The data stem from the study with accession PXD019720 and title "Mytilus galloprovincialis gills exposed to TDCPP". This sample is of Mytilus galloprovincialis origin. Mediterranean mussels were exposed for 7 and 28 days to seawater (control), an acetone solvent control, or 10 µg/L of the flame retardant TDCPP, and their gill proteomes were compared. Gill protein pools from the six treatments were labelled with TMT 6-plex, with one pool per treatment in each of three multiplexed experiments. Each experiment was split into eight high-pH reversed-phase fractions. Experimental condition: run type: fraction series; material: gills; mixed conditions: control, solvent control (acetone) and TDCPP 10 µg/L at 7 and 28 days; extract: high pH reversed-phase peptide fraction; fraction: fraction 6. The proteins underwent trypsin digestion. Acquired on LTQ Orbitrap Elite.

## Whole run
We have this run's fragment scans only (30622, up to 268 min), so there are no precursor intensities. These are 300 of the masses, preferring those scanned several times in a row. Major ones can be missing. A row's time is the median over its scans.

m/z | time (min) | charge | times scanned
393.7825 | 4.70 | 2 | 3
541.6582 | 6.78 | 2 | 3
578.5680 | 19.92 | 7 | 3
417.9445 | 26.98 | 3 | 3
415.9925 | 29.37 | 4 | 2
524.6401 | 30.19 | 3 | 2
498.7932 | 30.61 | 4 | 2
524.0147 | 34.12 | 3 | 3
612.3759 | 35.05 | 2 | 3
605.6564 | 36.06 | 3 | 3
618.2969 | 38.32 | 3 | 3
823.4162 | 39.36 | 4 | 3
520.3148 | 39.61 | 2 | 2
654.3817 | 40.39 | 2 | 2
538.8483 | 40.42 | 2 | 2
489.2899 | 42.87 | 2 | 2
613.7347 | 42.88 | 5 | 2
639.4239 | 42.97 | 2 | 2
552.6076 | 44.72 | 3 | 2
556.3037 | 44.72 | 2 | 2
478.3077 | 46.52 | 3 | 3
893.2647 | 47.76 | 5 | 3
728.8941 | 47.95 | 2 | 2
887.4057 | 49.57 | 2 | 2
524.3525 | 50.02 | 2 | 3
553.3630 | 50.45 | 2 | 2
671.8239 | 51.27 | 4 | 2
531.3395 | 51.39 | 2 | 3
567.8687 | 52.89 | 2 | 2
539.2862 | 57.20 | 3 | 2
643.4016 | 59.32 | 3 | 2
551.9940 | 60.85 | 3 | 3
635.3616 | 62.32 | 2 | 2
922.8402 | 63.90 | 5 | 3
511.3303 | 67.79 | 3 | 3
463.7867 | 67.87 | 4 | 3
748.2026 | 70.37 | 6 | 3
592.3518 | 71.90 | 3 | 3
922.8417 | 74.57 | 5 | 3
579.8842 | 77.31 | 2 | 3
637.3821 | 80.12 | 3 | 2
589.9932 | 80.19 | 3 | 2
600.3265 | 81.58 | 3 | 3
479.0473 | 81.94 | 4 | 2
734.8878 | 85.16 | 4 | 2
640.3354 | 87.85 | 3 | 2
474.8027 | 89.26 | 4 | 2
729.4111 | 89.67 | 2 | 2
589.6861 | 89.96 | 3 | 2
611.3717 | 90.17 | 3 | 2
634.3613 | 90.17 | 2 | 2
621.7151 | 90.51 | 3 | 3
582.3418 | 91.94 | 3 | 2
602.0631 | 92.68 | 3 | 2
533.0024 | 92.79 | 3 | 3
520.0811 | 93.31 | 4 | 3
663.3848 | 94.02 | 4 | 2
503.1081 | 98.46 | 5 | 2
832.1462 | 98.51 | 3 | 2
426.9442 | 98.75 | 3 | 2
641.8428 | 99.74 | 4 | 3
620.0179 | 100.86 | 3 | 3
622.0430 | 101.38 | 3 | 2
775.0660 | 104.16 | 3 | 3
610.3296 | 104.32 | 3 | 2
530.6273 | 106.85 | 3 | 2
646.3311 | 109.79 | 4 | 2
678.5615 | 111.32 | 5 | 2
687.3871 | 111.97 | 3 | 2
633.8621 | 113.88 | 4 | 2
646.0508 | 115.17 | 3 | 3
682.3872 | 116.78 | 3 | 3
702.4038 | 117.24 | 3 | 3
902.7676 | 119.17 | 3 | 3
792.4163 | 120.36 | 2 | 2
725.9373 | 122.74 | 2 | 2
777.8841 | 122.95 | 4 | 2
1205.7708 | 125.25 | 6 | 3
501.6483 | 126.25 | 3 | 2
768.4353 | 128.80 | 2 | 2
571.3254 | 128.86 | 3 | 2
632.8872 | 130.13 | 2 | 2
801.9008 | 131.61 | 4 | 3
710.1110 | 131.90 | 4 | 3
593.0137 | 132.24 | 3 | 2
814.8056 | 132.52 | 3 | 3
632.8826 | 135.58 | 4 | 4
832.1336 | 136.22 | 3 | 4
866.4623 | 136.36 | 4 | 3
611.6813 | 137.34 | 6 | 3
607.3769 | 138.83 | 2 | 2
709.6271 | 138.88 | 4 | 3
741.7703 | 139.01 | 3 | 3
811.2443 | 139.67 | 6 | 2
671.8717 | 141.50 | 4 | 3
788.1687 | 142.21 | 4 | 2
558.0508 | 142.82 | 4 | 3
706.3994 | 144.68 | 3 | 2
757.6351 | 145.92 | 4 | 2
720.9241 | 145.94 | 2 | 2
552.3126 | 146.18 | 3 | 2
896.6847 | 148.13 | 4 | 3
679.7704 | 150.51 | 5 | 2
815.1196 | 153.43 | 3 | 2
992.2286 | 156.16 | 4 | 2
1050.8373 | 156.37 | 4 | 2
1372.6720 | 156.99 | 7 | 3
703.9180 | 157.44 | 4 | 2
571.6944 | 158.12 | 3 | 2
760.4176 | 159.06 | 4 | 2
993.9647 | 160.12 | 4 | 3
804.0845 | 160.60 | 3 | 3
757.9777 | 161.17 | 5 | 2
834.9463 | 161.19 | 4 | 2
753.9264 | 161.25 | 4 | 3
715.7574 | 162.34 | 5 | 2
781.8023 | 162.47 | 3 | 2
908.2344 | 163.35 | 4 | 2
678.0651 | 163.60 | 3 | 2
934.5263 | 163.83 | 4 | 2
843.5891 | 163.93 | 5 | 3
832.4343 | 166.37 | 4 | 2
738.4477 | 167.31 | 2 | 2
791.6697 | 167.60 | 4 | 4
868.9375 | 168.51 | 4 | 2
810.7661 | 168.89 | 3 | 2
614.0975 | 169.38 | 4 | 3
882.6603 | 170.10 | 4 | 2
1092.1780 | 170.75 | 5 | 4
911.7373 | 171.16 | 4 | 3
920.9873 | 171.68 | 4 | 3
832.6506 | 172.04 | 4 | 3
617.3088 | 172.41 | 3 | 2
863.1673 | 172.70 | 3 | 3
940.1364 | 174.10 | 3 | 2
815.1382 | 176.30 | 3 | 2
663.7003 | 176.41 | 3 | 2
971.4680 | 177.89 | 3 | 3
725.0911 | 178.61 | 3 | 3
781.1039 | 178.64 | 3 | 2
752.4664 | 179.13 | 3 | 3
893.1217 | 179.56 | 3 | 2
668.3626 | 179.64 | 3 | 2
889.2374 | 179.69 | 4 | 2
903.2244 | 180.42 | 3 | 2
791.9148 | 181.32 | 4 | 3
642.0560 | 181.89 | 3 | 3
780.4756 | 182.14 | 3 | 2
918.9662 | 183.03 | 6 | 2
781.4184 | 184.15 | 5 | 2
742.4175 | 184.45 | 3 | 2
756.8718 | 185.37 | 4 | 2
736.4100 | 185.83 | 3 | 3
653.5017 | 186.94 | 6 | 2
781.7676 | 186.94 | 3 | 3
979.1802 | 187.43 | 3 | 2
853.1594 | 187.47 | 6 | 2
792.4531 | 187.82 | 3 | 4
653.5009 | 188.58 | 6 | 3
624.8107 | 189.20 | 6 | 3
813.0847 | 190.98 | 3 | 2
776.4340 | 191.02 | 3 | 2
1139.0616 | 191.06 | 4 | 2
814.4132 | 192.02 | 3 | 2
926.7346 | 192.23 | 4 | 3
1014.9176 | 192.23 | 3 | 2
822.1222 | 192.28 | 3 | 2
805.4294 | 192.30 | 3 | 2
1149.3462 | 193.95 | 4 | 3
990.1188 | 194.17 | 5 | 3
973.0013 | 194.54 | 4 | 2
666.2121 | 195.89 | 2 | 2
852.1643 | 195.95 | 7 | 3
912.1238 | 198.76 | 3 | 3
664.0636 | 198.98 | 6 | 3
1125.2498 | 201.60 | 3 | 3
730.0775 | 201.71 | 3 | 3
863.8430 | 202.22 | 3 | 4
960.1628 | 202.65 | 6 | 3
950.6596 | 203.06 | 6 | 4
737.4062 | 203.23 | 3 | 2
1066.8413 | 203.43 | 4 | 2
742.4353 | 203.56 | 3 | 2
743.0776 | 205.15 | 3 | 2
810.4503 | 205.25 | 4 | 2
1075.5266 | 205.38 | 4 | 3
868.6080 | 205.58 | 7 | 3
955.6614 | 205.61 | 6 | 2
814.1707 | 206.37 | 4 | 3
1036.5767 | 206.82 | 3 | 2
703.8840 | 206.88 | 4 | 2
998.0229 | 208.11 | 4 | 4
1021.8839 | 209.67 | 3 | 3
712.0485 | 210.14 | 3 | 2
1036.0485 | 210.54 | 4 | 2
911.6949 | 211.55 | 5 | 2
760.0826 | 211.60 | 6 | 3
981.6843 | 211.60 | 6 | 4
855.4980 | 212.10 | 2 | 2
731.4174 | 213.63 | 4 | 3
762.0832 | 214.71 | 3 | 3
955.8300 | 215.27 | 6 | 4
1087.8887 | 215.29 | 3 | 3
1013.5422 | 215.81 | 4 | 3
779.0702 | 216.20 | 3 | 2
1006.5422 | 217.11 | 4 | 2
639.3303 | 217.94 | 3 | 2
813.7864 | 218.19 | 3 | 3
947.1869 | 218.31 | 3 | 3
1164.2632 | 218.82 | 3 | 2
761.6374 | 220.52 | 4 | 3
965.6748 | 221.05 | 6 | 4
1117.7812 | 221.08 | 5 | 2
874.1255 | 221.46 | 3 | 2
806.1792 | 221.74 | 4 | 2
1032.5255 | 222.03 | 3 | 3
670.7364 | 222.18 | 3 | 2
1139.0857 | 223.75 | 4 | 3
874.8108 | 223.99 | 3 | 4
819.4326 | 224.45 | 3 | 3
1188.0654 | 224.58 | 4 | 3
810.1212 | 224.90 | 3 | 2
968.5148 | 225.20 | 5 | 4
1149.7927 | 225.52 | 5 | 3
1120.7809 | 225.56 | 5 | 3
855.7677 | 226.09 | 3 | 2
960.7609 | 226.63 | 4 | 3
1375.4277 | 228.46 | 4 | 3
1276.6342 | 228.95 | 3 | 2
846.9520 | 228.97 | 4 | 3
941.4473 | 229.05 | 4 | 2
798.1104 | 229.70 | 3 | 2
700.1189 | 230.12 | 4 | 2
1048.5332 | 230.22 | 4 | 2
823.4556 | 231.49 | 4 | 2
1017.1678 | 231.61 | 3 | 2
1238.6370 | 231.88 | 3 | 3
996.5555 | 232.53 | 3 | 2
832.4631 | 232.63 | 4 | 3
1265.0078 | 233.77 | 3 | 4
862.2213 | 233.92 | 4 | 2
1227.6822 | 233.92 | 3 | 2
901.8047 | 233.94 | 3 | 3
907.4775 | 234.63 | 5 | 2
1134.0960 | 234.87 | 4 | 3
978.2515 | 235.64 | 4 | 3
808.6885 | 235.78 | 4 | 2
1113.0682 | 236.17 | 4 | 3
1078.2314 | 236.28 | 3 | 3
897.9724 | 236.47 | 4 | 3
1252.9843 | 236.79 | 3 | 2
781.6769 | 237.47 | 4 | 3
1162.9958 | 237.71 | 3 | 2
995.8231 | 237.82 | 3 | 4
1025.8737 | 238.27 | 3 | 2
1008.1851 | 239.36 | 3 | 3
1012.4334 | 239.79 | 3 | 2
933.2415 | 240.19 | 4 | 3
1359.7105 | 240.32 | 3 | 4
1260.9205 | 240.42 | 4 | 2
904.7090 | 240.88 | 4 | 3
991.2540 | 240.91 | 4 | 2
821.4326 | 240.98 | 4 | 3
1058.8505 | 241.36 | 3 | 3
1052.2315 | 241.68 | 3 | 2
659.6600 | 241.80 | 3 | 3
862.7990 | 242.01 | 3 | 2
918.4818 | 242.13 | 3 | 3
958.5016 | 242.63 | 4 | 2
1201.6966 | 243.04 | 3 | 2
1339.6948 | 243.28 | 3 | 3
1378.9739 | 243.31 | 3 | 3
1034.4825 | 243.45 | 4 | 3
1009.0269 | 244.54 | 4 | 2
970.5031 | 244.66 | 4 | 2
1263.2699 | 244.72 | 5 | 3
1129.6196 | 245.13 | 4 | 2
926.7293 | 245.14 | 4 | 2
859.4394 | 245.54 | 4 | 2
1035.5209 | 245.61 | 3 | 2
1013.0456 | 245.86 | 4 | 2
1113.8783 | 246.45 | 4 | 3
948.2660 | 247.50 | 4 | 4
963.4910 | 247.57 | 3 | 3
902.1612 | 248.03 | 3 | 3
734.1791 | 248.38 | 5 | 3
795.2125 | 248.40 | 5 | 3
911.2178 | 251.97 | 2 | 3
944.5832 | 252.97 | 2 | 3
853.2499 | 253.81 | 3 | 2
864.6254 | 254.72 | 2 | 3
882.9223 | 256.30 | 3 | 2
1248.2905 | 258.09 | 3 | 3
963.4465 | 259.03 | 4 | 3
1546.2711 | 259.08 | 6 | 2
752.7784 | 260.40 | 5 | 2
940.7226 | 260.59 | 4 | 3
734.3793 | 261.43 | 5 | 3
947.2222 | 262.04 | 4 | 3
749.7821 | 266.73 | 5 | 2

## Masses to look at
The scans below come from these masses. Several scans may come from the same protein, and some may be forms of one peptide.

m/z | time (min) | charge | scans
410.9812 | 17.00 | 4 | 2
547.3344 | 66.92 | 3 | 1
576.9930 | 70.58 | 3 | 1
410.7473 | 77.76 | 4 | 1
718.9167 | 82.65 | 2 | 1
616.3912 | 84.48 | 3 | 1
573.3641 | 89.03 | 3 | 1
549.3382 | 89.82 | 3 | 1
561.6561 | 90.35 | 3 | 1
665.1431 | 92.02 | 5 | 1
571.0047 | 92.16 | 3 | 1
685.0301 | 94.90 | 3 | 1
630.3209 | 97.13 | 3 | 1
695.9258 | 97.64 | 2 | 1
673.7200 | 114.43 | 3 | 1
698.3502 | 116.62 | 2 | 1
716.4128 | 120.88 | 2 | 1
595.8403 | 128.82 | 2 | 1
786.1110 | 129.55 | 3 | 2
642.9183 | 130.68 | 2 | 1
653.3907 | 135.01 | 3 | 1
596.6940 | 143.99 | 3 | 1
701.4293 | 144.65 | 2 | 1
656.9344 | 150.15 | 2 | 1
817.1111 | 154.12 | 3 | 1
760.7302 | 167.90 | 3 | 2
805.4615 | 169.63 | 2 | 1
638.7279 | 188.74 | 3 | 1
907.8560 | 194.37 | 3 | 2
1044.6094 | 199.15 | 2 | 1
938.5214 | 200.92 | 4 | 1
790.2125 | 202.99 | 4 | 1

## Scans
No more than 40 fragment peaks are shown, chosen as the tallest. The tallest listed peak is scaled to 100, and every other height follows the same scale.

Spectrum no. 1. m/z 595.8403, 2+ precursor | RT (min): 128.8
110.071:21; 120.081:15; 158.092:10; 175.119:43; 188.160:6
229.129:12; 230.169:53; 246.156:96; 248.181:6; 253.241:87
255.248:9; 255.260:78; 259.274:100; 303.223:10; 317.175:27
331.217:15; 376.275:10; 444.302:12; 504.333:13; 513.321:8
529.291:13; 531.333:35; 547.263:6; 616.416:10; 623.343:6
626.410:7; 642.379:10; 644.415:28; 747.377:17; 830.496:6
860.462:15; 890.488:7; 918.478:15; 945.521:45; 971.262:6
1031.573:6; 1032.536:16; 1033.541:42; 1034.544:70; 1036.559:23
Best hit: (+229.16)-TISLWDAR - 99%
Protein: Sperm-associated antigen 16 protein (MGAL_10B035257, A0A8B6CBF6)
Identified fragments:
| m/z | ion |
|---|---|
| 158.092 | y1-NH3 |
| 175.119 | y1 |
| 229.129 | y2-NH3 |
| 230.169 | cleaved tag |
| 246.156 | y2 |
| 303.223 | a1 |
| 331.217 | b1 |
| 444.302 | b2 |
| 513.321 | b3-H2O |
| 531.333 | b3 |
| 547.263 | y4 |
| 626.410 | b4-H2O |
| 644.415 | b4 |
| 747.377 | y6 |
| 830.496 | b5 |
| 860.462 | y7 |
| 945.521 | b6 |

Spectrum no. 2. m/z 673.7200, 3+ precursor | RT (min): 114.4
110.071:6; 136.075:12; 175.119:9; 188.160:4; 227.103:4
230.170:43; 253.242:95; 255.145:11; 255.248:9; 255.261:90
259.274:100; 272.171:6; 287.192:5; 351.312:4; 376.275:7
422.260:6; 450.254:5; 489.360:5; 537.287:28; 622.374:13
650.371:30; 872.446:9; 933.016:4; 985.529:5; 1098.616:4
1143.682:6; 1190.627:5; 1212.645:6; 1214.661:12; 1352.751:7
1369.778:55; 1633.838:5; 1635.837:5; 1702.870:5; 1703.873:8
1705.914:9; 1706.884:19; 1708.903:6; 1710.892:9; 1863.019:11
Best hit: (+229.16)-GYSIPEC(+57.02)QK(+229.16)ILPR - 99%
Protein: Citrate synthase (MGAL_10B048303, A0A8B6C153)
Identified fragments:
| m/z | ion |
|---|---|
| 136.075 | imm. Y |
| 175.119 | y1 |
| 230.170 | cleaved tag |
| 255.145 | y2-NH3 |
| 272.171 | y2 |
| 287.192 | b1 |
| 422.260 | a2 |
| 450.254 | b2 |
| 537.287 | b3 |
| 622.374 | a4 |
| 650.371 | b4 |
| 872.446 | PEC(+57.02)QK(+229.16) internal |
| 985.529 | PEC(+57.02)QK(+229.16)I internal |
| 1143.682 | y7 |
| 1352.751 | y9-NH3 |
| 1369.778 | y9 |

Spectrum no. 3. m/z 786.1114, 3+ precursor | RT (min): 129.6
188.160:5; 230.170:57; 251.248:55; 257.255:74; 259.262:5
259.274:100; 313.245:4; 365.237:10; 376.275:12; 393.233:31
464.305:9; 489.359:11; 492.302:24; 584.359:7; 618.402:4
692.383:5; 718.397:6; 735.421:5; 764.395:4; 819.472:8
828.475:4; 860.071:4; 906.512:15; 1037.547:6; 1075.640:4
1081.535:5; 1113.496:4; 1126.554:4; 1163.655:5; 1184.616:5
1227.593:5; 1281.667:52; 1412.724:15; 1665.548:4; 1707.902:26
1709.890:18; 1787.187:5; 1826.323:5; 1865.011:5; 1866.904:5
Best hit: (+229.16)-YVPEK(+229.16)PFMSNSELK(+229.16) - 99%
Protein: UDP-glucuronosyltransferase (MGAL_10B065556, A0A8B6BL29)
Identified fragments:
| m/z | ion |
|---|---|
| 230.170 | cleaved tag |
| 365.237 | a1 |
| 376.275 | y1 |
| 393.233 | b1 |
| 464.305 | a2 |
| 489.359 | y2 |
| 492.302 | b2 |
| 584.359 | PEK(+229.16) internal |
| 618.402 | y3 |
| 718.397 | b4 |
| 819.472 | y5 |
| 828.475 | PEK(+229.16)PF internal |
| 906.512 | y6 |
| 1037.547 | y7 |
| 1184.616 | y8 |
| 1281.667 | y9 |
| 1865.011 | y12 |

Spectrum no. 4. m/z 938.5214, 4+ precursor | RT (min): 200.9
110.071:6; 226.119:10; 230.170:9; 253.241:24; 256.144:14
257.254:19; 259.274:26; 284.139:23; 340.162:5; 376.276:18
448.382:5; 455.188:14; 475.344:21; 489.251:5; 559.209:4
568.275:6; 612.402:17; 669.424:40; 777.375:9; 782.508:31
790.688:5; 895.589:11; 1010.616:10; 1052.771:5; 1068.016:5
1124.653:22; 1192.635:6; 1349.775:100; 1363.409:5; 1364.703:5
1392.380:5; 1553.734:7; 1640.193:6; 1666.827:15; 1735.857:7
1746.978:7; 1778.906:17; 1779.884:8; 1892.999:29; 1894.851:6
Best hit: (+229.16)-SGDYEK(+229.16)EDGNILLLPWLPQNDLLGHVK(+229.16) - 99%
Protein: UDP-glucuronosyltransferase (MGAL_10B065556, A0A8B6BL29)
Identified fragments:
| m/z | ion |
|---|---|
| 110.071 | imm. H |
| 226.119 | PQ internal |
| 230.170 | cleaved tag |
| 256.144 | PW-CO internal |
| 284.139 | PW internal |
| 340.162 | PQN internal |
| 376.276 | y1 |
| 455.188 | PQND internal |
| 475.344 | y2 |
| 489.251 | b3 |
| 568.275 | PQNDL internal |
| 612.402 | y3 |
| 669.424 | y4 |
| 777.375 | b10^2 |
| 782.508 | y5 |
| 895.589 | y6 |
| 1010.616 | y7 |
| 1124.653 | y8 |
| 1192.635 | b17-H2O^2 |
| 1349.775 | y10 |
| 1553.734 | b10 |
| 1666.827 | b11 |
| 1892.999 | b13 |

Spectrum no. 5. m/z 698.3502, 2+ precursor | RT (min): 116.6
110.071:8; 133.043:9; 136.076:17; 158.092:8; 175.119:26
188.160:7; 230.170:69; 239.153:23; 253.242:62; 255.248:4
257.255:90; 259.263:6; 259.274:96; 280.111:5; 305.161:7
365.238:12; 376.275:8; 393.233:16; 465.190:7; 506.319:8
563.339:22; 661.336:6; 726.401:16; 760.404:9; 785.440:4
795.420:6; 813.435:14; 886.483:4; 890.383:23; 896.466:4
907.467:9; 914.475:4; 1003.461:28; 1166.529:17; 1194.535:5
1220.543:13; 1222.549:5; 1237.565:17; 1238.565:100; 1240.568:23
Best hit: (+229.16)-YLGYSTC(+57.02)FR - 99%
Protein: serine--tRNA ligase (MGAL_10B017460, A0A8B6DXE5)
Identified fragments:
| m/z | ion |
|---|---|
| 133.043 | imm. C(cam) |
| 136.076 | imm. Y |
| 158.092 | y1-NH3 |
| 175.119 | y1 |
| 230.170 | cleaved tag |
| 305.161 | y2-NH3 |
| 365.238 | a1 |
| 393.233 | b1 |
| 465.190 | y3-NH3 |
| 506.319 | b2 |
| 563.339 | b3 |
| 726.401 | b4 |
| 785.440 | a5 |
| 795.420 | b5-H2O |
| 813.435 | b5 |
| 886.483 | a6 |
| 890.383 | y7 |
| 896.466 | b6-H2O |
| 914.475 | b6 |
| 1003.461 | y8 |

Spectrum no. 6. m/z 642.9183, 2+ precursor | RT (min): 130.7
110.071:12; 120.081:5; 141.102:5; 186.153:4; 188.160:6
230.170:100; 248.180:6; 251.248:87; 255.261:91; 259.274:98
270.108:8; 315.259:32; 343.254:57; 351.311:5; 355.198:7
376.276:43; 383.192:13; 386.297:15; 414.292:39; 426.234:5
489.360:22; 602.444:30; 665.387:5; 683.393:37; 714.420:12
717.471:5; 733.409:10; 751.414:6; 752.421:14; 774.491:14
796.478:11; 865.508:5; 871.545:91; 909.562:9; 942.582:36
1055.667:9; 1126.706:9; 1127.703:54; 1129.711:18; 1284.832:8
Best hit: (+229.16)-LAPGDLIK(+229.16) - 99%
Protein: FHA domain-containing protein (MGAL_10B009428, A0A8B6FS94)
Identified fragments:
| m/z | ion |
|---|---|
| 230.170 | cleaved tag |
| 270.108 | PGD internal |
| 315.259 | a1 |
| 343.254 | b1 |
| 376.276 | y1 |
| 383.192 | PGDL internal |
| 386.297 | a2 |
| 414.292 | b2 |
| 489.360 | y2 |
| 602.444 | y3 |
| 665.387 | b5-H2O |
| 683.393 | b5 |
| 717.471 | y4 |
| 774.491 | y5 |
| 796.478 | b6 |
| 871.545 | y6 |
| 909.562 | b7 |
| 942.582 | y7 |
| 1284.832 | precursor |

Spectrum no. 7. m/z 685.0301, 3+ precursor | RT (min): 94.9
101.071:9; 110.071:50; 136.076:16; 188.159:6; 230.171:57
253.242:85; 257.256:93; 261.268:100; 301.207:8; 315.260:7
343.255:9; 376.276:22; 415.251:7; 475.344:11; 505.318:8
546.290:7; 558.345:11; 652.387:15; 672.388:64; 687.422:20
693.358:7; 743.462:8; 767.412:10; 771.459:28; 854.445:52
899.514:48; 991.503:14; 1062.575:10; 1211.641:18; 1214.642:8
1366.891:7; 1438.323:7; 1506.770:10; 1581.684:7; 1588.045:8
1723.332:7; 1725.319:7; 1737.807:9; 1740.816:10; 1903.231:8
Best hit: (+229.16)-IQSNVQYHSDFEK(+229.16) - 99%
Protein: Uncharacterized protein (MGAL_10B004626, A0A8B6GXC9)
Identified fragments:
| m/z | ion |
|---|---|
| 101.071 | imm. Q |
| 110.071 | imm. H |
| 136.076 | imm. Y |
| 230.171 | cleaved tag |
| 315.260 | a1 |
| 343.255 | b1 |
| 376.276 | y1 |
| 505.318 | y2 |
| 558.345 | b3 |
| 652.387 | y3 |
| 672.388 | b4 |
| 743.462 | a5 |
| 767.412 | y4 |
| 771.459 | b5 |
| 854.445 | y5 |
| 899.514 | b6 |
| 991.503 | y6 |
| 1062.575 | b7 |

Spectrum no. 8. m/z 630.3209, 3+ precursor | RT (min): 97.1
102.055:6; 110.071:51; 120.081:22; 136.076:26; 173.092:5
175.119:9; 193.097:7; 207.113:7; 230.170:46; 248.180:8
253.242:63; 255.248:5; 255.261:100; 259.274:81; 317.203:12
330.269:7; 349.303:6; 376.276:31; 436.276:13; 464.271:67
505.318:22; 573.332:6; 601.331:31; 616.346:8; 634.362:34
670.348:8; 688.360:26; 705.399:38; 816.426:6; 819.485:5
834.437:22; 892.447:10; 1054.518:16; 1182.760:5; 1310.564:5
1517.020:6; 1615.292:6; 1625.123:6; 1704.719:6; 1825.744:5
Best hit: (+229.16)-SFHSFGYEAEEK(+229.16) - 99%
Protein: Uncharacterized protein (MGAL_10B064854, A0A8B6CSW2)
Identified fragments:
| m/z | ion |
|---|---|
| 102.055 | imm. E |
| 110.071 | imm. H |
| 120.081 | imm. F |
| 136.076 | imm. Y |
| 230.170 | cleaved tag |
| 317.203 | b1 |
| 376.276 | y1 |
| 436.276 | a2 |
| 464.271 | b2 |
| 505.318 | y2 |
| 573.332 | a3 |
| 601.331 | b3 |
| 616.346 | y3-H2O |
| 634.362 | y3 |
| 670.348 | b4-H2O |
| 688.360 | b4 |
| 705.399 | y4 |
| 816.426 | y5-H2O |
| 834.437 | y5 |
| 892.447 | b6 |
| 1054.518 | y7 |

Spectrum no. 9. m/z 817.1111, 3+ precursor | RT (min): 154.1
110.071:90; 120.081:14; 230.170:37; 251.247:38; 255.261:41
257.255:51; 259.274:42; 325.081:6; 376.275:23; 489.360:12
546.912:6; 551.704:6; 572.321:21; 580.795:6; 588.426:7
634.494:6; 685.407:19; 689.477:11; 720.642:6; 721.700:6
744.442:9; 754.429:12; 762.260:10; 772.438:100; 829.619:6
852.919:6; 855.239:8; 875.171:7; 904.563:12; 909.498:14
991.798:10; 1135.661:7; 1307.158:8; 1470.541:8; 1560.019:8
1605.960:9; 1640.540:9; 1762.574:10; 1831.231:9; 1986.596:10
Best hit: (+229.16)-VGADLSHVFC(+57.02)TEGASTVIK(+229.16) - 99%
Protein: ATP-dependent (S)-NAD(P)H-hydrate dehydratase (MGAL_10B024099, A0A8B6GZX8)
Identified fragments:
| m/z | ion |
|---|---|
| 110.071 | imm. H |
| 120.081 | imm. F |
| 230.170 | cleaved tag |
| 376.275 | y1 |
| 489.360 | y2 |
| 572.321 | b4 |
| 588.426 | y3 |
| 685.407 | b5 |
| 689.477 | y4 |
| 744.442 | a6 |
| 754.429 | b6-H2O |
| 772.438 | b6 |
| 904.563 | y7 |
| 909.498 | b7 |

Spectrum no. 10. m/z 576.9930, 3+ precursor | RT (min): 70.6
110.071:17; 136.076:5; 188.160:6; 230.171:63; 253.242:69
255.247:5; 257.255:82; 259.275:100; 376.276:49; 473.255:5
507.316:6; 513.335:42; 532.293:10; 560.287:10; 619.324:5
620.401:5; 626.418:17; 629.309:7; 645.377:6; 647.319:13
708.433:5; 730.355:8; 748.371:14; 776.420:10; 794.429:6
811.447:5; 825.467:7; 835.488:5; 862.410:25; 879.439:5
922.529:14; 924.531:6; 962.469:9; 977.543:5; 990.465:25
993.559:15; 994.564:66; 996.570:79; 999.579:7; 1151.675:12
Best hit: (+229.16)-QDSSTNQLIHK(+229.16) - 99%
Protein: Fumarylacetoacetase-like C-terminal domain-containing protein (MGAL_10B070007, A0A8B6EHT6)
Identified fragments:
| m/z | ion |
|---|---|
| 110.071 | imm. H |
| 230.171 | cleaved tag |
| 376.276 | y1 |
| 473.255 | b2 |
| 513.335 | y2 |
| 532.293 | a3 |
| 560.287 | b3 |
| 619.324 | a4 |
| 626.418 | y3 |
| 629.309 | b4-H2O |
| 647.319 | b4 |
| 730.355 | b5-H2O |
| 748.371 | b5 |
| 862.410 | b6 |
| 962.469 | a7 |
| 990.465 | b7 |
| 1151.675 | y8-H2O |

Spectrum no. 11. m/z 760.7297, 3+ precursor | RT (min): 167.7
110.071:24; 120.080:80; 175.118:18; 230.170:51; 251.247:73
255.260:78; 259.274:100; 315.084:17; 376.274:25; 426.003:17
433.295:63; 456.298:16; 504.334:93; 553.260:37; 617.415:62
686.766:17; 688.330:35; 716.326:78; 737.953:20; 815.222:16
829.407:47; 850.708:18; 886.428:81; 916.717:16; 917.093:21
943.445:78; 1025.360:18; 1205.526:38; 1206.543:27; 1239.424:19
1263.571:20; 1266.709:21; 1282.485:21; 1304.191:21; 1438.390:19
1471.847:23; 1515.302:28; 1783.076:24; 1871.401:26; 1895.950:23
Best hit: (+229.16)-YC(+57.02)YLGGFDGTSNVLAGK(+229.16) - 99%
Protein: Nicotinate phosphoribosyltransferase (MGAL_10B028760, A0A8B6D3L1)
Identified fragments:
| m/z | ion |
|---|---|
| 120.080 | imm. F |
| 230.170 | cleaved tag |
| 376.274 | y1 |
| 433.295 | y2 |
| 504.334 | y3 |
| 553.260 | b2 |
| 617.415 | y4 |
| 688.330 | a3 |
| 716.326 | b3 |
| 829.407 | b4 |
| 886.428 | b5 |
| 943.445 | b6 |

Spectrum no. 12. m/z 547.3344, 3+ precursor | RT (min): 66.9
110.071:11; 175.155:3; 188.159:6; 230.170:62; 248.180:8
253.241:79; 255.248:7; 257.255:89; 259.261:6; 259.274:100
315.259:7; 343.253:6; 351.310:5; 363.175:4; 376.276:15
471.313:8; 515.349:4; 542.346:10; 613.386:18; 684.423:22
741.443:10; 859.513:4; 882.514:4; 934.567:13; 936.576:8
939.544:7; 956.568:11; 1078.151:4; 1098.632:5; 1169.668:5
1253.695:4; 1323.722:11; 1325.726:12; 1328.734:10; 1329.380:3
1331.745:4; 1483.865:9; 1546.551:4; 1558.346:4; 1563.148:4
Best hit: (+229.16)-LQAAAPTPERK(+229.16) - 99%
Protein: Ribosome-binding protein 1 (MGAL_10B082617, A0A8B6D5B5)
Identified fragments:
| m/z | ion |
|---|---|
| 230.170 | cleaved tag |
| 315.259 | a1 |
| 343.253 | b1 |
| 376.276 | y1 |
| 471.313 | b2 |
| 515.349 | y2-NH3 |
| 542.346 | b3 |
| 613.386 | b4 |
| 684.423 | b5 |
| 741.443 | y4-NH3 |
| 859.513 | y5 |
| 882.514 | b7 |
| 939.544 | y6-NH3 |
| 956.568 | y6 |
| 1098.632 | y8 |
| 1169.668 | y9 |

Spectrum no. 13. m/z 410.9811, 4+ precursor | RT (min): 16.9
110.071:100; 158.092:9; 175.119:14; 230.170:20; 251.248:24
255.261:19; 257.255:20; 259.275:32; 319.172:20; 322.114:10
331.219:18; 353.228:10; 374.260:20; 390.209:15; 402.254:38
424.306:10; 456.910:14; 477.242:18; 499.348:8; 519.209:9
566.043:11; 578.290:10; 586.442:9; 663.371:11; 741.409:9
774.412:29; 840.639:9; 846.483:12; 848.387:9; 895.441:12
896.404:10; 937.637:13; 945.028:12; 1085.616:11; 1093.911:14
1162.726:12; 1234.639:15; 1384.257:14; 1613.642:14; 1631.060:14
Best hit: (+229.16)-TAHTARPVTSASGR - 99%
Protein: Tetratricopeptide repeat protein 8 (MGAL_10B059201, A0A8B6HI87)
Identified fragments:
| m/z | ion |
|---|---|
| 110.071 | imm. H |
| 158.092 | y1-NH3 |
| 175.119 | y1 |
| 230.170 | cleaved tag |
| 319.172 | y3 |
| 331.219 | b1 |
| 353.228 | RPV internal |
| 374.260 | a2 |
| 390.209 | y4 |
| 402.254 | b2 |
| 477.242 | y5 |
| 578.290 | y6 |
| 774.412 | y8 |

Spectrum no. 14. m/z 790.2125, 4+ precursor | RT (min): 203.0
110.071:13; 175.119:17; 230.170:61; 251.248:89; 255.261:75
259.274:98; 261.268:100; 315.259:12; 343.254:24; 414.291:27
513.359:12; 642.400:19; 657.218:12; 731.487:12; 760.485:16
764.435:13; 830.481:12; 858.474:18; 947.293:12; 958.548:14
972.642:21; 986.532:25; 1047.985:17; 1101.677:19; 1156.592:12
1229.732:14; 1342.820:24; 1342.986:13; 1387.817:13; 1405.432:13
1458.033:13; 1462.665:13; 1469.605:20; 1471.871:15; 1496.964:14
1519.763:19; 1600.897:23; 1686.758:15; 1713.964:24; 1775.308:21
Best hit: (+229.16)-IAVESEQTK(+229.16)LEELQEVIDK(+229.16)LR - 99%
Protein: FHA domain-containing protein (MGAL_10B009428, A0A8B6FS94)
Identified fragments:
| m/z | ion |
|---|---|
| 175.119 | y1 |
| 230.170 | cleaved tag |
| 315.259 | a1 |
| 343.254 | b1 |
| 414.291 | b2 |
| 513.359 | b3 |
| 642.400 | b4 |
| 760.485 | y4 |
| 830.481 | a6 |
| 858.474 | b6 |
| 972.642 | y6 |
| 986.532 | b7 |
| 1101.677 | y7 |
| 1229.732 | y8 |
| 1342.820 | y9 |
| 1471.871 | y10 |
| 1600.897 | y11 |

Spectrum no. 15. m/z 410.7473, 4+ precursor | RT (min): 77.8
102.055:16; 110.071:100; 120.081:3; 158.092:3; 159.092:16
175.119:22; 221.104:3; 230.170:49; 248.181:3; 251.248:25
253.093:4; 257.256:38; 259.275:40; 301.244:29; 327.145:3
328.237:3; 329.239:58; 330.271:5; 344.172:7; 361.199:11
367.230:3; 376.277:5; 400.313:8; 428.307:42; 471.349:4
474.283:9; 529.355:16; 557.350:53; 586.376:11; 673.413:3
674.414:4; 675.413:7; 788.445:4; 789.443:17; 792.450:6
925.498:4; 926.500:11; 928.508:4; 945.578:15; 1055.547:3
Best hit: (+229.16)-VVEHDK(+229.16)LWR - 99%
Protein: serine--tRNA ligase (MGAL_10B017460, A0A8B6DXE5)
Identified fragments:
| m/z | ion |
|---|---|
| 102.055 | imm. E |
| 110.071 | imm. H |
| 158.092 | y1-NH3 |
| 159.092 | imm. W |
| 175.119 | y1 |
| 230.170 | cleaved tag |
| 253.093 | HD internal |
| 301.244 | a1 |
| 329.239 | b1 |
| 344.172 | y2-NH3 |
| 361.199 | y2 |
| 400.313 | a2 |
| 428.307 | b2 |
| 471.349 | K(+229.16)L internal |
| 474.283 | y3 |
| 529.355 | a3 |
| 557.350 | b3 |
| 586.376 | DK(+229.16)L internal |

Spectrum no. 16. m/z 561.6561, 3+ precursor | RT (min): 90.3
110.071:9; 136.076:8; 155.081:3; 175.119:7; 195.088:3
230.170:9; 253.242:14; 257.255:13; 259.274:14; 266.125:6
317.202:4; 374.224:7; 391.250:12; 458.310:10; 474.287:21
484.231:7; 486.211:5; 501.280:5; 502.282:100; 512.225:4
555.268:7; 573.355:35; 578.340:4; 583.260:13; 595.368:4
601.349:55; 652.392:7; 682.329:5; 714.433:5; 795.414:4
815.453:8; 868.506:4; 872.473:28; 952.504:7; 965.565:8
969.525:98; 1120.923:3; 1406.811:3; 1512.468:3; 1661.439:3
Best hit: (+229.16)-SGQVIPGYGHAVLR - 99%
Protein: Citrate synthase (MGAL_10B048303, A0A8B6C153)
Identified fragments:
| m/z | ion |
|---|---|
| 110.071 | imm. H |
| 136.076 | imm. Y |
| 155.081 | PG internal |
| 175.119 | y1 |
| 195.088 | GH internal |
| 230.170 | cleaved tag |
| 266.125 | GHA internal |
| 317.202 | b1 |
| 374.224 | b2 |
| 458.310 | y4 |
| 474.287 | a3 |
| 502.282 | b3 |
| 512.225 | PGYGH internal |
| 573.355 | a4 |
| 578.340 | y5-NH3 |
| 583.260 | PGYGHA internal |
| 595.368 | y5 |
| 601.349 | b4 |
| 652.392 | y6 |
| 714.433 | b5 |
| 815.453 | y7 |
| 868.506 | b7 |
| 872.473 | y8 |
| 952.504 | y9-NH3 |
| 969.525 | y9 |

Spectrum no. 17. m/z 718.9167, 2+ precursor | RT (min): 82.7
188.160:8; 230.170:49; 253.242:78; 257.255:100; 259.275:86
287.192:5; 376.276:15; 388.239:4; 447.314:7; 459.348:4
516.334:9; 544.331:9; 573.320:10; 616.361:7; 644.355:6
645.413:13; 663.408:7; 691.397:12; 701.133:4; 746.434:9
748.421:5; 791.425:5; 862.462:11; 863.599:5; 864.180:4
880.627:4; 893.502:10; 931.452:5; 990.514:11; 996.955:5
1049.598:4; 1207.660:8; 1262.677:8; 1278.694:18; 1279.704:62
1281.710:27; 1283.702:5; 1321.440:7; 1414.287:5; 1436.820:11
Best hit: (+229.16)-GTGVFGNQAK(+229.16) - 99%
Protein: WHEP-TRS domain-containing protein (MGAL_10B092259A, A0A8B6CYZ8)
Identified fragments:
| m/z | ion |
|---|---|
| 230.170 | cleaved tag |
| 287.192 | b1 |
| 376.276 | y1 |
| 388.239 | b2 |
| 447.314 | y2 |
| 516.334 | a4 |
| 544.331 | b4 |
| 663.408 | a5 |
| 691.397 | b5 |
| 746.434 | y5 |
| 748.421 | b6 |
| 862.462 | b7 |
| 893.502 | y6 |
| 990.514 | b8 |
| 1049.598 | y8 |
| 1436.820 | precursor |

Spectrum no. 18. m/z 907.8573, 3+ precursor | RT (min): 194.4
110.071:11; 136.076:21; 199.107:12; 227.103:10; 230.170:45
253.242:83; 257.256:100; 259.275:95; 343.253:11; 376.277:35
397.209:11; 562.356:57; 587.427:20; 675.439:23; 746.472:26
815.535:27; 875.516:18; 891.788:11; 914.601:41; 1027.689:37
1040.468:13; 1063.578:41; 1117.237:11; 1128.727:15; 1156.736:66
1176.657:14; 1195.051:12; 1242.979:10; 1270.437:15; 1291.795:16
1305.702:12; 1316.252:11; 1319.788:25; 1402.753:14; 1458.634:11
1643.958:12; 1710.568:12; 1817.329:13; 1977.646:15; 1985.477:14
Best hit: (+229.16)-K(+229.16)VEVLEYPELGMEAIWK(+229.16) - 99%
Protein: fumarate hydratase (MGAL_10B058932, A0A8B6CSE8)
Identified fragments:
| m/z | ion |
|---|---|
| 136.076 | imm. Y |
| 199.107 | PE-CO internal |
| 227.103 | PE internal |
| 230.170 | cleaved tag |
| 376.277 | y1 |
| 397.209 | PELG internal |
| 562.356 | y2 |
| 587.427 | b1 |
| 675.439 | y3 |
| 746.472 | y4 |
| 815.535 | b3 |
| 875.516 | y5 |
| 914.601 | b4 |
| 1027.689 | b5 |
| 1063.578 | y7 |
| 1156.736 | b6 |
| 1176.657 | y8 |
| 1291.795 | a7 |
| 1305.702 | y9 |
| 1319.788 | b7 |
| 1402.753 | y10 |

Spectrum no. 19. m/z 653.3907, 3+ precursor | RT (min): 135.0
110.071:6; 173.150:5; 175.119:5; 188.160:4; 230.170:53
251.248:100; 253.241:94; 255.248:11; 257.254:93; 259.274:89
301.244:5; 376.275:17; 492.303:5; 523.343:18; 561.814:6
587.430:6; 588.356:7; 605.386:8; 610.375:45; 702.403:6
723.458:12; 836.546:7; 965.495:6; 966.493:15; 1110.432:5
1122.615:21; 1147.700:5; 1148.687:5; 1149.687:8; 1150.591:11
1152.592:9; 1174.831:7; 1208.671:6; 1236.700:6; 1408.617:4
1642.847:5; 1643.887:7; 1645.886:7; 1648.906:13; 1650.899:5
Best hit: (+229.16)-K(+229.16)YEQDLLSFK(+229.16) - 99%
Protein: FHA domain-containing protein (MGAL_10B009428, A0A8B6FS94)
Identified fragments:
| m/z | ion |
|---|---|
| 230.170 | cleaved tag |
| 376.275 | y1 |
| 523.343 | y2 |
| 561.814 | b5^2 |
| 587.430 | b1 |
| 610.375 | y3 |
| 723.458 | y4 |
| 836.546 | y5 |
| 1122.615 | b5 |
| 1208.671 | y8 |

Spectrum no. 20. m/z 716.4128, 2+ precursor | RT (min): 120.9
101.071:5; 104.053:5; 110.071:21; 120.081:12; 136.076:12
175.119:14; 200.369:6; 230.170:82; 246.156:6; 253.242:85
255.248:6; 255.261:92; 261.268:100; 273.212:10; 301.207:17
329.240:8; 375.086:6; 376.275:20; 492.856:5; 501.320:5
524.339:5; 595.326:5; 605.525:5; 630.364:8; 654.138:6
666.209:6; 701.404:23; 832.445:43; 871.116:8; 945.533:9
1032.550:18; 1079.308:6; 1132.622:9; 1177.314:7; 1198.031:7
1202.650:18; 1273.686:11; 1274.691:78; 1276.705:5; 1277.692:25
Best hit: (+229.16)-AVTEAMLIQAR - 99%
Protein: Cilia- and flagella-associated protein 45 (MGAL_10B036346, A0A8B6EZW6)
Identified fragments:
| m/z | ion |
|---|---|
| 101.071 | imm. Q |
| 104.053 | imm. M |
| 175.119 | y1 |
| 230.170 | cleaved tag |
| 246.156 | y2 |
| 273.212 | a1 |
| 301.207 | b1 |
| 501.320 | b3 |
| 630.364 | b4 |
| 701.404 | b5 |
| 832.445 | b6 |
| 945.533 | b7 |
| 1032.550 | y9 |

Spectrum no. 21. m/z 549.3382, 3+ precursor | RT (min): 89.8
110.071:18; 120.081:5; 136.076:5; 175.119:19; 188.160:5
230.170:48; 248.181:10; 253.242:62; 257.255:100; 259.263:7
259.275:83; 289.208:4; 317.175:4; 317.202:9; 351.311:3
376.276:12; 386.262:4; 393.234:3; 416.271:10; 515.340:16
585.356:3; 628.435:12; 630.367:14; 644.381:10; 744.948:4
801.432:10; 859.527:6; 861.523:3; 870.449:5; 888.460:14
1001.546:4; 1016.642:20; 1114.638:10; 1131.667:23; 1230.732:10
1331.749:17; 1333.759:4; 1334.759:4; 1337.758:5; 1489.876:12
Best hit: (+229.16)-SVVDGGGSILK(+229.16)R - 99%
Protein: Fumarylacetoacetase-like C-terminal domain-containing protein (MGAL_10B070007, A0A8B6EHT6)
Identified fragments:
| m/z | ion |
|---|---|
| 175.119 | y1 |
| 230.170 | cleaved tag |
| 289.208 | a1 |
| 317.202 | b1 |
| 416.271 | b2 |
| 515.340 | b3 |
| 628.435 | y3-NH3 |
| 630.367 | b4 |
| 801.432 | b7 |
| 870.449 | b8-H2O |
| 888.460 | b8 |
| 1001.546 | b9 |
| 1016.642 | y8 |
| 1114.638 | b10 |
| 1131.667 | y9 |
| 1230.732 | y10 |

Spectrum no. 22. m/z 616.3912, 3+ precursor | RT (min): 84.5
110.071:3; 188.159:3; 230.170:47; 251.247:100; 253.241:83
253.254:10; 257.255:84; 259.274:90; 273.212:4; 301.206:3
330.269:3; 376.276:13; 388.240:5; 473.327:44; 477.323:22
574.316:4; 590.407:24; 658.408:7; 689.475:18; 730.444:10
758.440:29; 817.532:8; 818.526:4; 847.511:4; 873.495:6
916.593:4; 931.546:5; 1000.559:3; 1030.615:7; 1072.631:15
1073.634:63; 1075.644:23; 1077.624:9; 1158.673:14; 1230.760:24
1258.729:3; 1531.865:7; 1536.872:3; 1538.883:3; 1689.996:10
Best hit: (+229.16)-NK(+229.16)ETVQVITK(+229.16) - 90%
Protein: Cilia- and flagella-associated protein 45 (MGAL_10B036346, A0A8B6EZW6)
Identified fragments:
| m/z | ion |
|---|---|
| 230.170 | cleaved tag |
| 376.276 | y1 |
| 477.323 | y2 |
| 590.407 | y3 |
| 689.475 | y4 |
| 817.532 | y5 |
| 916.593 | y6 |
| 931.546 | b4 |
| 1030.615 | b5 |
| 1158.673 | b6 |

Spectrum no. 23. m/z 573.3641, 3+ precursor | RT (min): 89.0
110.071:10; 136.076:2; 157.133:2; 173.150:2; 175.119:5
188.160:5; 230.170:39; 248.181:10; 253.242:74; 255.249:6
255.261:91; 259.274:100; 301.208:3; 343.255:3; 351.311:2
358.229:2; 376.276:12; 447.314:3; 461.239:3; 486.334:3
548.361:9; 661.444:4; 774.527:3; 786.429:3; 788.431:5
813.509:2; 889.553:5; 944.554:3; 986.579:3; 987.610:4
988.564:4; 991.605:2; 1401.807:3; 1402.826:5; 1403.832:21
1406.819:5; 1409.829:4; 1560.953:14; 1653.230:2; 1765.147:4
Best hit: (+229.16)-GANK(+229.16)DLLTAK(+229.16) - 90%
Protein: Ankyrin repeat domain-containing protein 40 (MGAL_10B088505, A0A8B6DCT4)
Identified fragments:
| m/z | ion |
|---|---|
| 230.170 | cleaved tag |
| 358.229 | b2 |
| 376.276 | y1 |
| 447.314 | y2 |
| 548.361 | y3 |
| 661.444 | y4 |
| 774.527 | y5 |
| 889.553 | y6 |
| 944.554 | b5 |

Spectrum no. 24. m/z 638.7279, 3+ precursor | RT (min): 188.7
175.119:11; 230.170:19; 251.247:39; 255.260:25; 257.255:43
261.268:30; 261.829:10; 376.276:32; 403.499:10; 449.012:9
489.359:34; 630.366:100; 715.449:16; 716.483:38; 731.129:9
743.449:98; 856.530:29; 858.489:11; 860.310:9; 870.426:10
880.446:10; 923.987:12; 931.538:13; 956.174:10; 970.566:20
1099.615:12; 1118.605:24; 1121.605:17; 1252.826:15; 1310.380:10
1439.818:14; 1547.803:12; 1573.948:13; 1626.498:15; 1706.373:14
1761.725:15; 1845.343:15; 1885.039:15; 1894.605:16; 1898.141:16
Best hit: (+229.16)-GTIEILNEVNLIK(+229.16) - 99%
Protein: 60S acidic ribosomal protein P0 (p0, B6ZCB2)
Identified fragments:
| m/z | ion |
|---|---|
| 230.170 | cleaved tag |
| 376.276 | y1 |
| 489.359 | y2 |
| 630.366 | b4 |
| 715.449 | a5 |
| 716.483 | y4 |
| 743.449 | b5 |
| 856.530 | b6 |
| 970.566 | b7 |
| 1099.615 | b8 |

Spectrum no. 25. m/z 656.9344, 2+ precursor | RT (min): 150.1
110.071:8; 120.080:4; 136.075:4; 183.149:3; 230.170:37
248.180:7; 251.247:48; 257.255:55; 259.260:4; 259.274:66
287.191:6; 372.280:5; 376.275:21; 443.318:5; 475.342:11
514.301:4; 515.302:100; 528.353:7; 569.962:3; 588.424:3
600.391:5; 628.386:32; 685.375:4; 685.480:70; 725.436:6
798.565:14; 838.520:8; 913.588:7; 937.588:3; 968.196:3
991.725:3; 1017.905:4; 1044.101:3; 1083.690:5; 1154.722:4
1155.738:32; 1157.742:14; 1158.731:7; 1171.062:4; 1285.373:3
Best hit: (+229.16)-GLDIPLVK(+229.16) - 99%
Protein: RNA helicase (MGAL_10B017427, A0A8B6CE51)
Identified fragments:
| m/z | ion |
|---|---|
| 230.170 | cleaved tag |
| 287.191 | b1 |
| 372.280 | a2 |
| 376.275 | y1 |
| 475.342 | y2 |
| 515.302 | b3 |
| 588.424 | y3 |
| 600.391 | a4 |
| 628.386 | b4 |
| 685.480 | y4 |
| 725.436 | b5 |
| 798.565 | y5 |
| 838.520 | b6 |
| 913.588 | y6 |
| 937.588 | b7 |

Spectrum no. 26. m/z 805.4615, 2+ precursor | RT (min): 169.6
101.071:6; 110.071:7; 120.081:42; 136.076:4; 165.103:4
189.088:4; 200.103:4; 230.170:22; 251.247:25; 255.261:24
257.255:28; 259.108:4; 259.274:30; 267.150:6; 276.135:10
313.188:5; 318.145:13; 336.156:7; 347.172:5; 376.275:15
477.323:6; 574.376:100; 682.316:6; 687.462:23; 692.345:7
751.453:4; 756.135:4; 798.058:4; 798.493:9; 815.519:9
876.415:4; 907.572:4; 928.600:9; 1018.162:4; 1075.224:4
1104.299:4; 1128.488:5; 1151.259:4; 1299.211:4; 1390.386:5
Best hit: TSFFQALQIPTK(+229.16) - 99%
Protein: 60S acidic ribosomal protein P0 (p0, B6ZCB2)
Identified fragments:
| m/z | ion |
|---|---|
| 101.071 | imm. Q |
| 120.081 | imm. F |
| 189.088 | b2 |
| 200.103 | QA internal |
| 230.170 | cleaved tag |
| 276.135 | FQ internal |
| 313.188 | QAL internal |
| 318.145 | b3-H2O |
| 336.156 | b3 |
| 347.172 | FQA internal |
| 376.275 | y1 |
| 477.323 | y2 |
| 574.376 | y3 |
| 682.316 | b6 |
| 687.462 | y4 |
| 798.493 | y5-NH3 |
| 815.519 | y5 |
| 928.600 | y6 |

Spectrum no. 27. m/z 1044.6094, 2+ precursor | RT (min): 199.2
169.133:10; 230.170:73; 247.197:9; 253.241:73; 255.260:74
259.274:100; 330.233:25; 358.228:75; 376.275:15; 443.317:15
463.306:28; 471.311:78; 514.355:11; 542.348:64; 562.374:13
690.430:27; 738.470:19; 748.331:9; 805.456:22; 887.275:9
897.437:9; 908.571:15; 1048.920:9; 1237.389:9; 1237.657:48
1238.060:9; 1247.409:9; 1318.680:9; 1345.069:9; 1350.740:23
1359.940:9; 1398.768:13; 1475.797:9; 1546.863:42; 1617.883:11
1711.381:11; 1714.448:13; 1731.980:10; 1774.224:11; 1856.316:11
Best hit: (+229.16)-QLAPVLGFLDDQVSK(+229.16) - 99%
Protein: Nicotinate phosphoribosyltransferase (MGAL_10B028760, A0A8B6D3L1)
Identified fragments:
| m/z | ion |
|---|---|
| 230.170 | cleaved tag |
| 330.233 | a1 |
| 358.228 | b1 |
| 376.275 | y1 |
| 443.317 | a2 |
| 463.306 | y2 |
| 471.311 | b2 |
| 514.355 | a3 |
| 542.348 | b3 |
| 562.374 | y3 |
| 690.430 | y4 |
| 738.470 | b5 |
| 805.456 | y5 |
| 908.571 | b7 |
| 1237.657 | y9 |
| 1350.740 | y10 |
| 1398.768 | b11 |
| 1546.863 | y12 |

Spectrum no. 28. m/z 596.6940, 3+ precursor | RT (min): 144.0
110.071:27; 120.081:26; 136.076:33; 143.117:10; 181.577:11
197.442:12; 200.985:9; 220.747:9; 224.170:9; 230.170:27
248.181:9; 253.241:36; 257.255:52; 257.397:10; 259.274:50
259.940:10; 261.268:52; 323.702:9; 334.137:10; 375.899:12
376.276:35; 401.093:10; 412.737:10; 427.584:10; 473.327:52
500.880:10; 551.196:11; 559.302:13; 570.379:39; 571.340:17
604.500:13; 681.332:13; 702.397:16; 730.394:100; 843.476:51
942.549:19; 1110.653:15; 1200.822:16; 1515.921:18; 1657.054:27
Best hit: (+229.16)-GLSGGEIVIYPPK(+229.16) - 99%
Protein: glutamate synthase (ferredoxin) (MGAL_10B086331, A0A8B6E3G0)
Identified fragments:
| m/z | ion |
|---|---|
| 136.076 | imm. Y |
| 230.170 | cleaved tag |
| 376.276 | y1 |
| 473.327 | y2 |
| 570.379 | y3 |
| 702.397 | a6 |
| 730.394 | b6 |
| 843.476 | b7 |
| 942.549 | b8 |

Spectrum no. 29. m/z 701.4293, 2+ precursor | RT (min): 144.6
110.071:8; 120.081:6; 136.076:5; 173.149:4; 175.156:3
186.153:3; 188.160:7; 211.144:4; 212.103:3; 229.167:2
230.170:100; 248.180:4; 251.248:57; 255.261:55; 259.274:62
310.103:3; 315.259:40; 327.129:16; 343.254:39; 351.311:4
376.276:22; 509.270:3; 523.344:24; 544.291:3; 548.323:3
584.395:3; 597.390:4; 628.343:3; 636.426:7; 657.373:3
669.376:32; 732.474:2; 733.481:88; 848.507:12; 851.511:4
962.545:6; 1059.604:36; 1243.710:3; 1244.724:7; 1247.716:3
Best hit: (+229.16)-LPNDPLFK(+229.16) - 99%
Protein: Citrate synthase (MGAL_10B048303, A0A8B6C153)
Identified fragments:
| m/z | ion |
|---|---|
| 120.081 | imm. F |
| 211.144 | PL internal |
| 212.103 | PN internal |
| 230.170 | cleaved tag |
| 315.259 | a1 |
| 327.129 | PND internal |
| 343.254 | b1 |
| 376.276 | y1 |
| 523.344 | y2 |
| 636.426 | y3 |
| 669.376 | b4 |
| 733.481 | y4 |
| 848.507 | y5 |
| 962.545 | y6 |
| 1059.604 | y7 |

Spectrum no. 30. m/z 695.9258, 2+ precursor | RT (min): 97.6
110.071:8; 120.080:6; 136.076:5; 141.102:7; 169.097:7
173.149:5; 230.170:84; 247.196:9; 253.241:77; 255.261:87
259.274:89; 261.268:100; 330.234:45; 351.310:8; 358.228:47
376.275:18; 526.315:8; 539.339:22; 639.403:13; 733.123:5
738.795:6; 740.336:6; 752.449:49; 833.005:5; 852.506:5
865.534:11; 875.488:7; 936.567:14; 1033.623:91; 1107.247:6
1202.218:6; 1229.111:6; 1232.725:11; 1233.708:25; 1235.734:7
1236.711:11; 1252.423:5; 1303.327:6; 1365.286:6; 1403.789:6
Best hit: (+229.16)-QPALGGVYK(+229.16) - 99%
Protein: Nicotinate phosphoribosyltransferase (MGAL_10B028760, A0A8B6D3L1)
Identified fragments:
| m/z | ion |
|---|---|
| 136.076 | imm. Y |
| 230.170 | cleaved tag |
| 330.234 | a1 |
| 358.228 | b1 |
| 376.275 | y1 |
| 526.315 | b3 |
| 539.339 | y2 |
| 639.403 | b4 |
| 752.449 | y5 |
| 852.506 | b7 |
| 865.534 | y6 |
| 936.567 | y7 |
| 1033.623 | y8 |

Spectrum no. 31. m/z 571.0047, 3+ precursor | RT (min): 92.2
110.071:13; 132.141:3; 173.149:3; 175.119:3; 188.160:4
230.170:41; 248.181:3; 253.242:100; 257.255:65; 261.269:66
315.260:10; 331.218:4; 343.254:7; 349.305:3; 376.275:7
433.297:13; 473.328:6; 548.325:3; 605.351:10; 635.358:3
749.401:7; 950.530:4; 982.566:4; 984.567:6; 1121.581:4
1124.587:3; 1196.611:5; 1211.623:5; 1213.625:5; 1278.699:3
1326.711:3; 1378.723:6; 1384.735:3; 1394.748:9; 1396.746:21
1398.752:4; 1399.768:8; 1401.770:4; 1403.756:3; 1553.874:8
Best hit: (+229.16)-IFDK(+229.16)NSDGK(+229.16) - 90%
Protein: a variant or close relative of EF-hand domain-containing protein (MGAL_10B016975, A0A8B6EFT4)
Identified fragments:
| m/z | ion |
|---|---|
| 230.170 | cleaved tag |
| 315.260 | a1 |
| 343.254 | b1 |
| 376.275 | y1 |
| 433.297 | y2 |
| 548.325 | y3 |
| 605.351 | b3 |
| 635.358 | y4 |
| 749.401 | y5 |
| 1278.699 | b7 |

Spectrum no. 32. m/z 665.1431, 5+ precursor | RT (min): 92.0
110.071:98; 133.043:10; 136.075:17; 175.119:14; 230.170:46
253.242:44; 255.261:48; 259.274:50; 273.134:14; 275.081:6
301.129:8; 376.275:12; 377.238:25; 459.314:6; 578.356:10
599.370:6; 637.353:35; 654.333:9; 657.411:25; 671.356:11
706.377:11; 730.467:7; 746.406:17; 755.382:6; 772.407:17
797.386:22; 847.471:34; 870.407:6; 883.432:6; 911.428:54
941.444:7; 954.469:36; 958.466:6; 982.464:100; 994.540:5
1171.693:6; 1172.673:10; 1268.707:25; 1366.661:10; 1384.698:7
Best hit: (+229.16)-FPYC(+57.02)NAHYPTTK(+229.16)PTQVADTPENRR - 90%
Protein: Uncharacterized protein (MGAL_10B004626, A0A8B6GXC9)
Identified fragments:
| m/z | ion |
|---|---|
| 110.071 | imm. H |
| 133.043 | imm. C(cam) |
| 136.075 | imm. Y |
| 175.119 | y1 |
| 230.170 | cleaved tag |
| 273.134 | HY-CO internal |
| 275.081 | C(+57.02)N internal |
| 301.129 | HY internal |
| 377.238 | b1 |
| 459.314 | TK(+229.16) internal |
| 637.353 | b3 |
| 654.333 | y5-NH3 |
| 657.411 | PTTK(+229.16) internal |
| 671.356 | y5 |
| 755.382 | y6-NH3 |
| 772.407 | y6 |
| 797.386 | b4 |
| 870.407 | y7-NH3 |
| 883.432 | a5 |
| 911.428 | b5 |
| 941.444 | y8-NH3 |
| 954.469 | a6 |
| 958.466 | y8 |
| 982.464 | b6 |
| 1366.661 | y12-NH3 |

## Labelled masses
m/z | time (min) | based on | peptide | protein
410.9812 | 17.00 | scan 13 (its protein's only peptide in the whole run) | (+229.16)-TAHTARPVTSASGR | Tetratricopeptide repeat protein 8 (A0A8B6HI87) (rests on one peptide)
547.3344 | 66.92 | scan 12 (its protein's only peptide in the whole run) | (+229.16)-LQAAAPTPERK(+229.16) | Ribosome-binding protein 1 (A0A8B6D5B5) (rests on one peptide)
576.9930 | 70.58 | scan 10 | (+229.16)-QDSSTNQLIHK(+229.16) | Fumarylacetoacetase-like C-terminal domain-containing protein (A0A8B6EHT6)
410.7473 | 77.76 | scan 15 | (+229.16)-VVEHDK(+229.16)LWR | serine--tRNA ligase (A0A8B6DXE5)
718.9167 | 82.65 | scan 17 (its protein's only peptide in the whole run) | (+229.16)-GTGVFGNQAK(+229.16) | WHEP-TRS domain-containing protein (A0A8B6CYZ8) (rests on one peptide)
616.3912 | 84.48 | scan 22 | (+229.16)-NK(+229.16)ETVQVITK(+229.16) | Cilia- and flagella-associated protein 45 (A0A8B6EZW6)
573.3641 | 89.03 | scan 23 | (+229.16)-GANK(+229.16)DLLTAK(+229.16) | Ankyrin repeat domain-containing protein 40 (A0A8B6DCT4)
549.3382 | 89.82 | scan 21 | (+229.16)-SVVDGGGSILK(+229.16)R | Fumarylacetoacetase-like C-terminal domain-containing protein (A0A8B6EHT6)
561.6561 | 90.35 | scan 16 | (+229.16)-SGQVIPGYGHAVLR | Citrate synthase (A0A8B6C153)
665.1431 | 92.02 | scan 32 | (+229.16)-FPYC(+57.02)NAHYPTTK(+229.16)PTQVADTPENRR | Uncharacterized protein (A0A8B6GXC9)
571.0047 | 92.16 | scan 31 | (+229.16)-IFDK(+229.16)NSDGK(+229.16) | a variant or close relative of EF-hand domain-containing protein (A0A8B6EFT4)
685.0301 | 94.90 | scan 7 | (+229.16)-IQSNVQYHSDFEK(+229.16) | Uncharacterized protein (A0A8B6GXC9)
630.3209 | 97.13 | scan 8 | (+229.16)-SFHSFGYEAEEK(+229.16) | Uncharacterized protein (A0A8B6CSW2)
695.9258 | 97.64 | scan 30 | (+229.16)-QPALGGVYK(+229.16) | Nicotinate phosphoribosyltransferase (A0A8B6D3L1)
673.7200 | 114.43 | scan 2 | (+229.16)-GYSIPEC(+57.02)QK(+229.16)ILPR | Citrate synthase (A0A8B6C153)
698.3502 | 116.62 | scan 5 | (+229.16)-YLGYSTC(+57.02)FR | serine--tRNA ligase (A0A8B6DXE5)
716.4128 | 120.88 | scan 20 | (+229.16)-AVTEAMLIQAR | Cilia- and flagella-associated protein 45 (A0A8B6EZW6)
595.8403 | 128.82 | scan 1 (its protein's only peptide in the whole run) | (+229.16)-TISLWDAR | Sperm-associated antigen 16 protein (A0A8B6CBF6) (rests on one peptide)
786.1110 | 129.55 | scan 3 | (+229.16)-YVPEK(+229.16)PFMSNSELK(+229.16) | UDP-glucuronosyltransferase (A0A8B6BL29)
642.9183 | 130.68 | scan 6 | (+229.16)-LAPGDLIK(+229.16) | FHA domain-containing protein (A0A8B6FS94)
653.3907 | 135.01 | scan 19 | (+229.16)-K(+229.16)YEQDLLSFK(+229.16) | FHA domain-containing protein (A0A8B6FS94)
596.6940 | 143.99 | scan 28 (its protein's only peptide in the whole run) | (+229.16)-GLSGGEIVIYPPK(+229.16) | glutamate synthase (ferredoxin) (A0A8B6E3G0) (rests on one peptide)
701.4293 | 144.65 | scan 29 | (+229.16)-LPNDPLFK(+229.16) | Citrate synthase (A0A8B6C153)
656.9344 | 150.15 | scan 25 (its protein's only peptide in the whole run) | (+229.16)-GLDIPLVK(+229.16) | RNA helicase (A0A8B6CE51) (rests on one peptide)
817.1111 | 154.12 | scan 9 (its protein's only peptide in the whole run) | (+229.16)-VGADLSHVFC(+57.02)TEGASTVIK(+229.16) | ATP-dependent (S)-NAD(P)H-hydrate dehydratase (A0A8B6GZX8) (rests on one peptide)
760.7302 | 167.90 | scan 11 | (+229.16)-YC(+57.02)YLGGFDGTSNVLAGK(+229.16) | Nicotinate phosphoribosyltransferase (A0A8B6D3L1)
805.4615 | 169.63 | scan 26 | TSFFQALQIPTK(+229.16) | 60S acidic ribosomal protein P0 (B6ZCB2)
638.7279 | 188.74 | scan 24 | (+229.16)-GTIEILNEVNLIK(+229.16) | 60S acidic ribosomal protein P0 (B6ZCB2)
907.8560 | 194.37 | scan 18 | (+229.16)-K(+229.16)VEVLEYPELGMEAIWK(+229.16) | fumarate hydratase (A0A8B6CSE8)
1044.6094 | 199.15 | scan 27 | (+229.16)-QLAPVLGFLDDQVSK(+229.16) | Nicotinate phosphoribosyltransferase (A0A8B6D3L1)
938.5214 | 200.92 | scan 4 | (+229.16)-SGDYEK(+229.16)EDGNILLLPWLPQNDLLGHVK(+229.16) | UDP-glucuronosyltransferase (A0A8B6BL29)
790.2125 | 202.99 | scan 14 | (+229.16)-IAVESEQTK(+229.16)LEELQEVIDK(+229.16)LR | FHA domain-containing protein (A0A8B6FS94)

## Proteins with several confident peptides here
- Scans 2, 16 and 29: 3 peptides of Citrate synthase (MGAL_10B048303, A0A8B6C153). These scans cover residues 97-109, 342-355 and 372-379 of its 469 residues.
- Scans 3 and 4: 2 peptides of UDP-glucuronosyltransferase (MGAL_10B065556, A0A8B6BL29). These scans cover residues 224-237 and 326-352 of its 514 residues.
- Scans 5 and 15: 2 peptides of serine--tRNA ligase (MGAL_10B017460, A0A8B6DXE5). These scans cover residues 36-44 and 294-302 of its 511 residues.
- Scans 6, 14 and 19: 3 peptides of FHA domain-containing protein (MGAL_10B009428, A0A8B6FS94). These scans cover residues 77-84, 744-764 and 826-835 of its 1391 residues.
- Scans 7 and 32: 2 peptides of Uncharacterized protein (MGAL_10B004626, A0A8B6GXC9). These scans cover residues 50-73 and 80-92 of its 479 residues.
- Scans 10 and 21: 2 peptides of Fumarylacetoacetase-like C-terminal domain-containing protein (MGAL_10B070007, A0A8B6EHT6). These scans cover residues 54-65 and 219-229 of its 288 residues.
- Scans 11, 27 and 30: 3 peptides of Nicotinate phosphoribosyltransferase (MGAL_10B028760, A0A8B6D3L1). These scans cover residues 192-208, 258-272 and 394-402 of its 550 residues.
- Scans 20 and 22: 2 peptides of Cilia- and flagella-associated protein 45 (MGAL_10B036346, A0A8B6EZW6). These scans cover residues 85-94 and 424-434 of its 560 residues.
- Scans 24 and 26: 2 peptides of 60S acidic ribosomal protein P0 (p0, B6ZCB2). These scans cover residues 135-146 and 150-162 of its 315 residues.